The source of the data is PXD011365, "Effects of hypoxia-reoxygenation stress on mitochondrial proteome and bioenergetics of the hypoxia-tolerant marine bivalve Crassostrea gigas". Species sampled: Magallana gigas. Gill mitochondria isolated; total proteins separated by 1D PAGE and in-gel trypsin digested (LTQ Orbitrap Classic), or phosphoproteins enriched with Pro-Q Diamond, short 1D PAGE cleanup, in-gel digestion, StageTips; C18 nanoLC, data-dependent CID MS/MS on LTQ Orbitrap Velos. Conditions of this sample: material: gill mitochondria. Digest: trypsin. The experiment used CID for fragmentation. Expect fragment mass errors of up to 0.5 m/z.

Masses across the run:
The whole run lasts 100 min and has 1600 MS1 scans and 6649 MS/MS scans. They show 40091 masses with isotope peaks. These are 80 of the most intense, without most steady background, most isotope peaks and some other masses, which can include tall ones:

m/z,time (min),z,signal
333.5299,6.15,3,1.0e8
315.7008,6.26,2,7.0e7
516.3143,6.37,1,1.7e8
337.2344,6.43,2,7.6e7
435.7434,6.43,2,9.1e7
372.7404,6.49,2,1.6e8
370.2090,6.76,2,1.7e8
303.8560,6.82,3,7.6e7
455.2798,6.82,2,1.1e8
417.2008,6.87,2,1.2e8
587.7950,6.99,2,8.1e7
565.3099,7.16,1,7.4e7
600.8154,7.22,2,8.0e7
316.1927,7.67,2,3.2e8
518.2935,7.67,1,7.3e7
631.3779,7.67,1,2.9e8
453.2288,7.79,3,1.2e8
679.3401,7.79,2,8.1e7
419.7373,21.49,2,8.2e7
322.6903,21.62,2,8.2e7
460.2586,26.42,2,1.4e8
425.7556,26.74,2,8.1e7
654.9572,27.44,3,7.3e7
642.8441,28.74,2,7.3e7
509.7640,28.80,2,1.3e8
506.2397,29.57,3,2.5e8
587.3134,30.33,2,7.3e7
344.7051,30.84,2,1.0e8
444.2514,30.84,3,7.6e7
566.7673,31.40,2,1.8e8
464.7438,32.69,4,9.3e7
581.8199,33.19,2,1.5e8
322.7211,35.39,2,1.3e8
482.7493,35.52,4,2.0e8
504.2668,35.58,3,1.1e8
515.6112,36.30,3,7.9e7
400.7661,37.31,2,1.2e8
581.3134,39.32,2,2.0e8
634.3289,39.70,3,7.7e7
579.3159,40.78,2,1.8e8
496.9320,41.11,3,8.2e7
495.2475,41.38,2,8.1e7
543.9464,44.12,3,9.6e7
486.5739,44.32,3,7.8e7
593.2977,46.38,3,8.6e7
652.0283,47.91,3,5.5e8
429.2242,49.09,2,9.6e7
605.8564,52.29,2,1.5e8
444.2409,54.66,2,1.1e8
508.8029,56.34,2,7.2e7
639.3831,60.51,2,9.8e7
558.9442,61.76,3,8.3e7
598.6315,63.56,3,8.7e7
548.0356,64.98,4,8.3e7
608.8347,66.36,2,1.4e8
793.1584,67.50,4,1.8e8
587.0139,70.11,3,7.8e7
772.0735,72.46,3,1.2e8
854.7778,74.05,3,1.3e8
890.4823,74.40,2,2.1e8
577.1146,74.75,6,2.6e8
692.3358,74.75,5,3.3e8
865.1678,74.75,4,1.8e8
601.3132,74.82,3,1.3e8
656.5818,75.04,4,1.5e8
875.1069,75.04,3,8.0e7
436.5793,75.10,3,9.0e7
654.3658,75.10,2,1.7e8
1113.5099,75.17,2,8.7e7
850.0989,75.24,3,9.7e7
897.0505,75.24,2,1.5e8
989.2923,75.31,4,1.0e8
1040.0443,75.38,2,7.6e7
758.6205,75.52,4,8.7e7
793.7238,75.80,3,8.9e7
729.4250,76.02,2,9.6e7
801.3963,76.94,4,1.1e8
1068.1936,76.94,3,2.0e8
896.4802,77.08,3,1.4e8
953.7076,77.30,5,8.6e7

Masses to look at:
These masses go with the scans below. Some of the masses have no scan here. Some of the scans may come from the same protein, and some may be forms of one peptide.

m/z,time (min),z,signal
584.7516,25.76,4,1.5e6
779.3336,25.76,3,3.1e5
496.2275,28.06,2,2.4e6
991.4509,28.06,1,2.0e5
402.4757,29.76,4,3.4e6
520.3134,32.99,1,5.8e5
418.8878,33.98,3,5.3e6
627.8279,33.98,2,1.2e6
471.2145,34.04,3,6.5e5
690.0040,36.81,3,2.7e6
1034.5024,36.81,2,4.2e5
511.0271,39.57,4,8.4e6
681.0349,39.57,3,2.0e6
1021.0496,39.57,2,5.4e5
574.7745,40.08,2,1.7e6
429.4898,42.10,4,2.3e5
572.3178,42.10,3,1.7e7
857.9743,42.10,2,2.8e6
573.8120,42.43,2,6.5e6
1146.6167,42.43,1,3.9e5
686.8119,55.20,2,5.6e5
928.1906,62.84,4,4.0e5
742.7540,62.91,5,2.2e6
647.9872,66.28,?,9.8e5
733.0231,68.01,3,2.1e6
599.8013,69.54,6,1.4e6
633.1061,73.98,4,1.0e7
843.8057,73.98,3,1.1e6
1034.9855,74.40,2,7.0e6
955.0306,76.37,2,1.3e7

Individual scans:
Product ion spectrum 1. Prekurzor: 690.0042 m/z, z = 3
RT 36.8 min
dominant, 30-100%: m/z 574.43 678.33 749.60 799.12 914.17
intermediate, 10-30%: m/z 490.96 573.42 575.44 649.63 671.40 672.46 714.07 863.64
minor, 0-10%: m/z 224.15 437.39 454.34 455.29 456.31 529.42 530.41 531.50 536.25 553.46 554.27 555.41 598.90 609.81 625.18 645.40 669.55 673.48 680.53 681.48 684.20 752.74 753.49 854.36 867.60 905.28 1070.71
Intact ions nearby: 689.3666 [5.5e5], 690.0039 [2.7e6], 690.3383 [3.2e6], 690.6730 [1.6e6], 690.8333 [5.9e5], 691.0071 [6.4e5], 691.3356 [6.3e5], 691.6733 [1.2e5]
Sequence: QLTEVAETSENRYTEAAR (secure)
Source protein: Tropomyosin (A0A8W8HLG1, Magallana gigas)
Explained peaks: 454.34 [b4-H2O]; 455.29 [b4-NH3]; 490.96 [y8++]; 529.42 [y5-H2O]; 554.27 [b5-NH3]; 598.90 [y10++]; 609.81 [y16+++]; 649.63 [y11++]; 684.20 [prec-H2O+++]; 714.07 [y12++]; 749.60 [y13++]; 799.12 [y14++]; 863.64 [y15++]; 867.60 [b15-H2O++]; 914.17 [y16++]

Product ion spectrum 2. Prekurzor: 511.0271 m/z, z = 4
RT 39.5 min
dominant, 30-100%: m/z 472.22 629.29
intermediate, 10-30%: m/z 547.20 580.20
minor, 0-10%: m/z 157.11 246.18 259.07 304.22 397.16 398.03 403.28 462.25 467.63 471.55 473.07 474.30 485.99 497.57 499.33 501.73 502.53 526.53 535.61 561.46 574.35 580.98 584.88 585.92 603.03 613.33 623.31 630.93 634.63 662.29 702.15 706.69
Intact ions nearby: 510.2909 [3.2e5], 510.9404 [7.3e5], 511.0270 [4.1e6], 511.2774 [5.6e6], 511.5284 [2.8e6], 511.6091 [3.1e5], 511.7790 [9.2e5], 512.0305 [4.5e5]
Sequence: GVFVVKPGTYPLNNHAEAK (probable)
Source protein: Elongation factor Tu, mitochondrial (A0A8W8M711, Magallana gigas)
Explained peaks: 403.28 [b4]; 471.55 [y13+++]; 497.57 [y9++]; 502.53 [b5]; 547.20 [y15+++]; 580.20 [y16+++]; 629.29 [y11++ or y17+++]; 706.69 [y13++]

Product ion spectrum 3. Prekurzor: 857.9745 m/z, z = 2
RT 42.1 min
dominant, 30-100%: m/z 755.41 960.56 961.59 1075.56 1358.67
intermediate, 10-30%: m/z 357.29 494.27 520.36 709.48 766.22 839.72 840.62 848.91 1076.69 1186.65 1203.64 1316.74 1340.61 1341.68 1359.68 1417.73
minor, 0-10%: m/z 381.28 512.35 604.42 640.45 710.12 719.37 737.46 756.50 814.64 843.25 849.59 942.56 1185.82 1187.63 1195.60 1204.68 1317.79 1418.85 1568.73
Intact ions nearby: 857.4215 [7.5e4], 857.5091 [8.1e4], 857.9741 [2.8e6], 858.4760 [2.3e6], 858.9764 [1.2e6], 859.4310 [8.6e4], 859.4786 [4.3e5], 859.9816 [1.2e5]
Sequence: SPITLQDPNTKYPLK (secure)
Source protein: NADH-cytochrome b5 reductase (A0A8W8MU76, Magallana gigas)
Explained peaks: 357.29 [y3]; 381.28 [b4-H2O]; 494.27 [b5-H2O]; 512.35 [b5]; 520.36 [y4]; 640.45 [b6]; 709.48 [y12++]; 719.37 [b13-H2O++]; 737.46 [b7-H2O]; 755.41 [b7]; 756.50 [b7 iso1]; 766.22 [y13++]; 814.64 [y14++]; 848.91 [prec-H2O++]; 942.56 [y8-H2O]; 960.56 [y8]; 961.59 [y8 iso1]; 1075.56 [y9]; 1076.69 [y9 iso1]; 1185.82 [y10-H2O]; 1186.65 [y10-NH3]; 1187.63 [y10-NH3 iso1]; 1195.60 [b11]; 1203.64 [y10]; 1204.68 [y10 iso1]; 1316.74 [y11]; 1317.79 [y11 iso1]; 1340.61 [b12-H2O]; 1358.67 [b12]; 1359.68 [b12 iso1]; 1417.73 [y12]; 1418.85 [y12 iso1]; 1568.73 [b14]

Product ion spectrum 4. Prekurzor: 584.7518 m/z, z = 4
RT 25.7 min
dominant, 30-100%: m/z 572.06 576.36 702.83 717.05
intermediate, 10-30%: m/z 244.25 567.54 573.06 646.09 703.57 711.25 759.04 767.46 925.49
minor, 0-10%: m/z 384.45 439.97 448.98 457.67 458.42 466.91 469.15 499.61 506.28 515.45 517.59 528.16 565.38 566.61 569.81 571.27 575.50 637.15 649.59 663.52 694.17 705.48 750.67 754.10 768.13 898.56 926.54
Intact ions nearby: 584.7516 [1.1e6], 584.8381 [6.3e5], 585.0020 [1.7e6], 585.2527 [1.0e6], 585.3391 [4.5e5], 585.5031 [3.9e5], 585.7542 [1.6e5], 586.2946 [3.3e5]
Sequence: STFHNDTENEQEHSFQTER (probable)
Source protein: Uncharacterized protein (CGI_10027361, K1PZH2, Magallana gigas)
Explained peaks: 384.45 [y6++]; 466.91 [b8++]; 469.15 [y11+++]; 646.09 [y10++]; 702.83 [y11++]; 717.05 [b12++]; 767.46 [y6 or y12++]

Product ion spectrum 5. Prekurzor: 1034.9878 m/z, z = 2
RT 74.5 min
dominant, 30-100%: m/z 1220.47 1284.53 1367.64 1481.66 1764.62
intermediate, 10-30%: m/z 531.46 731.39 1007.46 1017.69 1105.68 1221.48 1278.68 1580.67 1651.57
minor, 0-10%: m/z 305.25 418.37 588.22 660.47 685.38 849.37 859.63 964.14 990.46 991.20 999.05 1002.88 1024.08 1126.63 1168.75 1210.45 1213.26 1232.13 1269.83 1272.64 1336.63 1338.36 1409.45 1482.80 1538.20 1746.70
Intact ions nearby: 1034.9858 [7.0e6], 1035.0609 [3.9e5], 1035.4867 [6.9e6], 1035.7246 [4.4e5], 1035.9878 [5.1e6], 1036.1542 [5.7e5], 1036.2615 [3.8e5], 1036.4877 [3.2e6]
Sequence: IMDEVNFDDMQAELISAK (secure)
Source protein: Elongation factor Tu, mitochondrial (A0A8W8M711, Magallana gigas)
Explained peaks: 305.25 [y3]; 418.37 [y4]; 531.46 [y5]; 588.22 [b5]; 660.47 [y6]; 685.38 [b6-NH3]; 731.39 [y7]; 849.37 [b7]; 859.63 [y8]; 964.14 [b8]; 990.46 [y9]; 1105.68 [y10]; 1210.45 [b10]; 1220.47 [y11]; 1221.48 [y11 iso1]; 1338.36 [b11]; 1367.64 [y12]; 1409.45 [b12]; 1481.66 [y13]; 1482.80 [y13 iso1]; 1580.67 [y14]; 1651.57 [b14]; 1746.70 [b15-H2O]; 1764.62 [b15]

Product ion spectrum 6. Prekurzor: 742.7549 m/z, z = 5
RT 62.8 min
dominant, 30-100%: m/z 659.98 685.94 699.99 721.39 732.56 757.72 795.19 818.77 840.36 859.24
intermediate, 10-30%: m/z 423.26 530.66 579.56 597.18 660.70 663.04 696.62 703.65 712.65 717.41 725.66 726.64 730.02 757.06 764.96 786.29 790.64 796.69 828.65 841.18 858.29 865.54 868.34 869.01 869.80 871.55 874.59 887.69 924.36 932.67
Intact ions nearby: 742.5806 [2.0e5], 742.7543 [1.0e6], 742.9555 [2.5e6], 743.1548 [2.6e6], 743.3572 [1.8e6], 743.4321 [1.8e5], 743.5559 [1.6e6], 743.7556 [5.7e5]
Sequence: ESHSSQLSDKENVYEIQFHAVKPEDMEEYLK (probable)
Source protein: NIPSNAP domain-containing protein (A0A8W8KDJ3, Magallana gigas)
Explained peaks: 423.26 [y3]; 659.98 [y16+++]; 721.39 [b13++]; 932.67 [y15++]

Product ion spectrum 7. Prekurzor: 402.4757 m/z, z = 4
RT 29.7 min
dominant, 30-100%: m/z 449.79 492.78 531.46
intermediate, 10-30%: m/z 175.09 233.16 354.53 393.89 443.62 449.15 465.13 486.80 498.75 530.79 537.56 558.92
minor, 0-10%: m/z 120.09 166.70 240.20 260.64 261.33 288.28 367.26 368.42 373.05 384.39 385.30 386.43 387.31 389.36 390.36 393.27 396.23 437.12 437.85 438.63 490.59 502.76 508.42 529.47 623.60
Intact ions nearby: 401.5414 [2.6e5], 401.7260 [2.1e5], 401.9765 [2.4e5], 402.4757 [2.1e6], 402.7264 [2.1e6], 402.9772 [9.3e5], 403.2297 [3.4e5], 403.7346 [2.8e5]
Sequence: unknown

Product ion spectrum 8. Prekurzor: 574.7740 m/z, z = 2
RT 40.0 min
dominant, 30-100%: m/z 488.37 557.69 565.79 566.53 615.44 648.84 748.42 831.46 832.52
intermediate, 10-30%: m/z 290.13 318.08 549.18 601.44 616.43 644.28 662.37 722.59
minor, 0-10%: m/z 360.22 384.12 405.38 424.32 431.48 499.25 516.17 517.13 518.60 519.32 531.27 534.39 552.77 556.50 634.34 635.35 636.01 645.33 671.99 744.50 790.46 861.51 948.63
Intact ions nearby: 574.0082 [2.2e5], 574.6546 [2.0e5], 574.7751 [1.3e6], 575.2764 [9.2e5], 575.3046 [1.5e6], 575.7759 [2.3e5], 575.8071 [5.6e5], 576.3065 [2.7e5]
Sequence: WMSEPITER (secure)
Source protein: coproporphyrinogen oxidase (CGI_10019029, K1REX2, Magallana gigas)
Explained peaks: 290.13 [a2]; 318.08 [b2]; 534.39 [b4]; 565.79 [prec-H2O++]; 615.44 [y5]; 616.43 [y5 iso1]; 744.50 [y6]; 831.46 [y7]; 832.52 [y7 iso1]

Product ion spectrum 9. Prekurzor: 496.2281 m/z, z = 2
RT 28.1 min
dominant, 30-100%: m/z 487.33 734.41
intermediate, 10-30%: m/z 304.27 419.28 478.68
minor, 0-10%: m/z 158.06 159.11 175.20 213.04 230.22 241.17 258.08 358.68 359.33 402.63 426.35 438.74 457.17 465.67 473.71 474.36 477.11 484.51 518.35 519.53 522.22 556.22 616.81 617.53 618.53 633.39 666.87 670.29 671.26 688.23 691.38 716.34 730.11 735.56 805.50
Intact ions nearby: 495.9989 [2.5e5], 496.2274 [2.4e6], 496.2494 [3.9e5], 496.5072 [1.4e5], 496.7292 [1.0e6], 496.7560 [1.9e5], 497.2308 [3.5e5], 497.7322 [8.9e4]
Sequence: WATDVDER (secure)
Source protein: D-lactate dehydrogenase (cytochrome) (A0A8W8JWI1, Magallana gigas)
Explained peaks: 175.20 [y1]; 230.22 [a2]; 258.08 [b2]; 304.27 [y2]; 359.33 [b3]; 419.28 [y3]; 474.36 [b4]; 487.33 [prec-H2O++]; 518.35 [y4]; 633.39 [y5]; 670.29 [b6-H2O]; 671.26 [b6-H2O iso1]; 734.41 [y6]; 735.56 [y6 iso1]; 805.50 [y7]

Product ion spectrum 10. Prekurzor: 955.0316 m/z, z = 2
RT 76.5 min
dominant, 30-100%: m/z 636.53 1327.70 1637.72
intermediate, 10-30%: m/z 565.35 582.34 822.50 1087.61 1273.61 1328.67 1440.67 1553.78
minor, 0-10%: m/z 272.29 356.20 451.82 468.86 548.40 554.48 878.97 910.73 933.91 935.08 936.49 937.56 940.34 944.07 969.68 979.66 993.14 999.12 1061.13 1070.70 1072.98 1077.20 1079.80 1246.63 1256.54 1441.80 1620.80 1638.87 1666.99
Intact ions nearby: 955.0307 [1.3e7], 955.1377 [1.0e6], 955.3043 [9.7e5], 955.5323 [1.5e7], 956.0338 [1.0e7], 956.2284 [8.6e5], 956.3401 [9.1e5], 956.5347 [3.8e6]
Sequence: NQILLPFNFWPAPVPR (secure)
Source protein: NIPSNAP domain-containing protein (A0A8W8KDJ3, Magallana gigas)
Explained peaks: 272.29 [y2]; 356.20 [b3]; 554.48 [a5]; 565.35 [b5-NH3]; 582.34 [b5]; 636.53 [y6]; 822.50 [y7]; 940.34 [b8]; 969.68 [y8]; 1070.70 [b9-NH3]; 1087.61 [b9]; 1256.54 [b10-NH3]; 1273.61 [b10]; 1327.70 [y11]; 1328.67 [y11 iso1]; 1440.67 [y12]; 1553.78 [y13]; 1620.80 [b14-NH3]; 1637.72 [b14]; 1638.87 [b14 iso1]; 1666.99 [y14]

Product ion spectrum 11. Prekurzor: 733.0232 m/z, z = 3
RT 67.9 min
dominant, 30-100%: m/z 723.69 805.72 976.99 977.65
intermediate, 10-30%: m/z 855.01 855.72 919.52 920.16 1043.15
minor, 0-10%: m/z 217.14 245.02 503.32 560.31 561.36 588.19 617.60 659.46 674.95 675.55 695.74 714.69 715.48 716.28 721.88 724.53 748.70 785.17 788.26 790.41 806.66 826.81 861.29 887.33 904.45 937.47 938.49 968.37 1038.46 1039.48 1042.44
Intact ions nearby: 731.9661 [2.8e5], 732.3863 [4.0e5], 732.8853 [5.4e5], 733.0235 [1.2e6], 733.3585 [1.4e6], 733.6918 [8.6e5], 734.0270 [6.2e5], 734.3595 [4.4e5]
Sequence: IMDEVNFDDMQAELISAKK (secure)
Source protein: Elongation factor Tu, mitochondrial (A0A8W8M711, Magallana gigas)
Explained peaks: 560.31 [y10++ or a5]; 588.19 [b5]; 617.60 [y11++]; 659.46 [y6]; 674.95 [y12++]; 748.70 [y13++]; 805.72 [y14++]; 855.01 [y15++]; 919.52 [y16++]; 976.99 [y17++]; 1042.44 [y18++]

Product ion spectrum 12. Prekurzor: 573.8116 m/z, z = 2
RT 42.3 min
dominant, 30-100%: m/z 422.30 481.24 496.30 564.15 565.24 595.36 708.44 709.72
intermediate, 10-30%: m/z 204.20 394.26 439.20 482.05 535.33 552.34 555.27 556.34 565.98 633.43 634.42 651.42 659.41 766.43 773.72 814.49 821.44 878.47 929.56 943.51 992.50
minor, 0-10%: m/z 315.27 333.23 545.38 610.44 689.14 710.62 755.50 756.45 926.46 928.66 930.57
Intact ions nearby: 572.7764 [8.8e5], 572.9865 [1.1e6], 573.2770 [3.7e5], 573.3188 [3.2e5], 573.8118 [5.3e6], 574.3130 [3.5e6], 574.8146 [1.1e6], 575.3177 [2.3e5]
Sequence: GPNGLLVYEGK (secure)
Source protein: NADH-cytochrome b5 reductase (A0A8W8MU76, Magallana gigas)
Explained peaks: 204.20 [y2]; 315.27 [y3-H2O]; 333.23 [y3]; 439.20 [b5]; 496.30 [y4]; 535.33 [b6-NH3]; 545.38 [y10++]; 552.34 [b6]; 565.24 [prec-H2O++]; 595.36 [y5]; 633.43 [b7-H2O]; 634.42 [b7-NH3]; 651.42 [b7]; 708.44 [y6]; 814.49 [b8]; 821.44 [y7]; 878.47 [y8]; 926.46 [b9-NH3]; 943.51 [b9]; 992.50 [y9]

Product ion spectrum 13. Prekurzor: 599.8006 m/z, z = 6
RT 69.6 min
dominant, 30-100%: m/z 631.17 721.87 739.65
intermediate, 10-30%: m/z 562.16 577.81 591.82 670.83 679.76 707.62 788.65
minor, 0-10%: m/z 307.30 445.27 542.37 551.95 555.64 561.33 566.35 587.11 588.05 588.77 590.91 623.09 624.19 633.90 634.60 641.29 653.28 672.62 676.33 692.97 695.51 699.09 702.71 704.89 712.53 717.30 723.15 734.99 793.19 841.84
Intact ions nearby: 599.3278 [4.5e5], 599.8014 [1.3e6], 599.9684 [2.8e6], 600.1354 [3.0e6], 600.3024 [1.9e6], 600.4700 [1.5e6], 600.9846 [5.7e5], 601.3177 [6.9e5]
Sequence: SNNEPVAGFFTHIGEQNVVHHLWGYKDLQTR (uncertain)
Source protein: NIPSNAP domain-containing protein (A0A8W8KDJ3, Magallana gigas), if the peptide is right
Explained peaks: 445.27 [b4]; 542.37 [b5]; 641.29 [b6]

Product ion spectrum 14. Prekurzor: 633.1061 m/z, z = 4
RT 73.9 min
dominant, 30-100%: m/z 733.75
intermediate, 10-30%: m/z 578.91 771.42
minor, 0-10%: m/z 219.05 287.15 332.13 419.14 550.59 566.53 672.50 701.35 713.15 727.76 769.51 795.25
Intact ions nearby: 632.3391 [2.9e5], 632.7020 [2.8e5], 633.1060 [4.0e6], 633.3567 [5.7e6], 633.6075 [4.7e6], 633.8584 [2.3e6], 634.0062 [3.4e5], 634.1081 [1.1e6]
Sequence: FALPSPEHILGLPVGQHIYLTAR (probable)
Source protein: NADH-cytochrome b5 reductase (A0A8W8MU76, Magallana gigas)
Explained peaks: 219.05 [b2]; 332.13 [b3]; 713.15 [y13++]; 733.75 [y20+++]; 771.42 [y21+++]

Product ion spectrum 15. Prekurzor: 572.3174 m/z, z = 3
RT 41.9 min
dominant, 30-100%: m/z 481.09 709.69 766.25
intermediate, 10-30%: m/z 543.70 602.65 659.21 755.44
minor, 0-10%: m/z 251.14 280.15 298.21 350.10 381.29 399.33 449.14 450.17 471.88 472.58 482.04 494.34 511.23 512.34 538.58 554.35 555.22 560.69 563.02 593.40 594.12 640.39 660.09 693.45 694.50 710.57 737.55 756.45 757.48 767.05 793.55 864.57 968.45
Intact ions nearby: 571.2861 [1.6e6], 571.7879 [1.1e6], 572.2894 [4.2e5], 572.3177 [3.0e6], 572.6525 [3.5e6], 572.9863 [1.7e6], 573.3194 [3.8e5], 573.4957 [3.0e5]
The same neutral mass as scan 3, in a different charge state and at about the same time. The peaks in common include scan 3's b6, b7, y12++ and y13++.
Sequence: SPITLQDPNTKYPLK (probable)
Source protein: NADH-cytochrome b5 reductase (A0A8W8MU76, Magallana gigas)
Explained peaks: 298.21 [b3]; 381.29 [b4-H2O]; 399.33 [b4]; 481.09 [y8++]; 494.34 [b5-H2O]; 511.23 [y13+++]; 538.58 [y9++]; 543.70 [y14+++]; 602.65 [y10++]; 640.39 [b6]; 659.21 [y11++]; 709.69 [y12++]; 755.44 [b7]; 756.45 [b7 iso1]; 766.25 [y13++]

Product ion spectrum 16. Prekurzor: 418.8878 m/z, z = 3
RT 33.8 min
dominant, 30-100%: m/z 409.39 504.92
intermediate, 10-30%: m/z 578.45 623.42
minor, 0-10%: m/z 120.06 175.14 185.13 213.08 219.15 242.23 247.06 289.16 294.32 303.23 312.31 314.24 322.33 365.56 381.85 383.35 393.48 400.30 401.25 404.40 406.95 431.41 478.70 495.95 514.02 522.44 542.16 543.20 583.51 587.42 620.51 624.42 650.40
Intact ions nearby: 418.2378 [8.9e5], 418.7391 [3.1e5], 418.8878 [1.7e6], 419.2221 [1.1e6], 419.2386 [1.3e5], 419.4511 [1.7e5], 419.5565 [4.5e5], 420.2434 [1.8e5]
Sequence: VFFVSEKEGGR (secure)
Source protein: Elongation factor Tu, mitochondrial (A0A8W8M711, Magallana gigas)
Explained peaks: 120.06 [imm(F)]; 219.15 [a2]; 247.06 [b2]; 289.16 [y3]; 381.85 [y7++]; 400.30 [y4-H2O]; 431.41 [y8++]; 504.92 [y9++]; 578.45 [y10++]

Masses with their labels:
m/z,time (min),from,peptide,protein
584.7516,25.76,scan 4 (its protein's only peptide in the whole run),STFHNDTENEQEHSFQTER,Uncharacterized protein (K1PZH2) (rests on one peptide)
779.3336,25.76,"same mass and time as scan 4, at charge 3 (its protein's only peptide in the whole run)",STFHNDTENEQEHSFQTER,Uncharacterized protein (K1PZH2) (rests on one peptide)
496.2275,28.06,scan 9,WATDVDER,D-lactate dehydrogenase (cytochrome) (A0A8W8JWI1)
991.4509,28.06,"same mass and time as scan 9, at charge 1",WATDVDER,D-lactate dehydrogenase (cytochrome) (A0A8W8JWI1)
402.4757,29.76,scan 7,no label,-
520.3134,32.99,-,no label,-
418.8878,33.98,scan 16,VFFVSEKEGGR,"Elongation factor Tu, mitochondrial (A0A8W8M711)"
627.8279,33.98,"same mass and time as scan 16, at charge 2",VFFVSEKEGGR,"Elongation factor Tu, mitochondrial (A0A8W8M711)"
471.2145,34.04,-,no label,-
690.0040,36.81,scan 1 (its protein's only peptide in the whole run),QLTEVAETSENRYTEAAR,Tropomyosin (A0A8W8HLG1) (rests on one peptide)
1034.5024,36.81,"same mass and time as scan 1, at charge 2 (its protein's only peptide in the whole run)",QLTEVAETSENRYTEAAR,Tropomyosin (A0A8W8HLG1) (rests on one peptide)
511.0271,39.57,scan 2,GVFVVKPGTYPLNNHAEAK,"Elongation factor Tu, mitochondrial (A0A8W8M711)"
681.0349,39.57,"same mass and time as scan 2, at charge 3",GVFVVKPGTYPLNNHAEAK,"Elongation factor Tu, mitochondrial (A0A8W8M711)"
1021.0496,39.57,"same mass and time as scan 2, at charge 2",GVFVVKPGTYPLNNHAEAK,"Elongation factor Tu, mitochondrial (A0A8W8M711)"
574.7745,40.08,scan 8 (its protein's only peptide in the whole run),WMSEPITER,coproporphyrinogen oxidase (K1REX2) (rests on one peptide)
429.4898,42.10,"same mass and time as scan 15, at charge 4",SPITLQDPNTKYPLK,NADH-cytochrome b5 reductase (A0A8W8MU76)
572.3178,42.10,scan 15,SPITLQDPNTKYPLK,NADH-cytochrome b5 reductase (A0A8W8MU76)
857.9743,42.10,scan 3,SPITLQDPNTKYPLK,NADH-cytochrome b5 reductase (A0A8W8MU76)
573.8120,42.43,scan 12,GPNGLLVYEGK,NADH-cytochrome b5 reductase (A0A8W8MU76)
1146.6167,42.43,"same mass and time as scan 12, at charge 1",GPNGLLVYEGK,NADH-cytochrome b5 reductase (A0A8W8MU76)
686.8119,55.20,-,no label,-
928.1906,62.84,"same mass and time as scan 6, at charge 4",ESHSSQLSDKENVYEIQFHAVKPEDMEEYLK,NIPSNAP domain-containing protein (A0A8W8KDJ3)
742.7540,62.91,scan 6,ESHSSQLSDKENVYEIQFHAVKPEDMEEYLK,NIPSNAP domain-containing protein (A0A8W8KDJ3)
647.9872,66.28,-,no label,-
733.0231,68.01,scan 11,IMDEVNFDDMQAELISAKK,"Elongation factor Tu, mitochondrial (A0A8W8M711)"
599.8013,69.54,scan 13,SNNEPVAGFFTHIGEQNVVHHLWGYKDLQTR (uncertain),"NIPSNAP domain-containing protein (A0A8W8KDJ3), if the peptide is right"
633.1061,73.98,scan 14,FALPSPEHILGLPVGQHIYLTAR,NADH-cytochrome b5 reductase (A0A8W8MU76)
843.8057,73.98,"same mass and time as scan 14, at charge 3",FALPSPEHILGLPVGQHIYLTAR,NADH-cytochrome b5 reductase (A0A8W8MU76)
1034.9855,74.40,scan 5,IMDEVNFDDMQAELISAK,"Elongation factor Tu, mitochondrial (A0A8W8M711)"
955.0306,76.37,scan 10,NQILLPFNFWPAPVPR,NIPSNAP domain-containing protein (A0A8W8KDJ3)

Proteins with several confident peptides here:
- Scans 2, 5, 11 and 16: 4 peptides of Elongation factor Tu, mitochondrial (A0A8W8M711, Magallana gigas). These scans cover residues 343-372 and 448-466 of its 476 residues.
- Scans 3, 12, 14 and 15: 3 peptides of NADH-cytochrome b5 reductase (A0A8W8MU76, Magallana gigas). These scans cover residues 38-52, 68-90 and 150-160 of its 307 residues.
- Scans 6 and 10: 2 peptides of NIPSNAP domain-containing protein (A0A8W8KDJ3, Magallana gigas). These scans cover residues 73-103 and 177-192 of its 297 residues. Scan 13 may belong here too.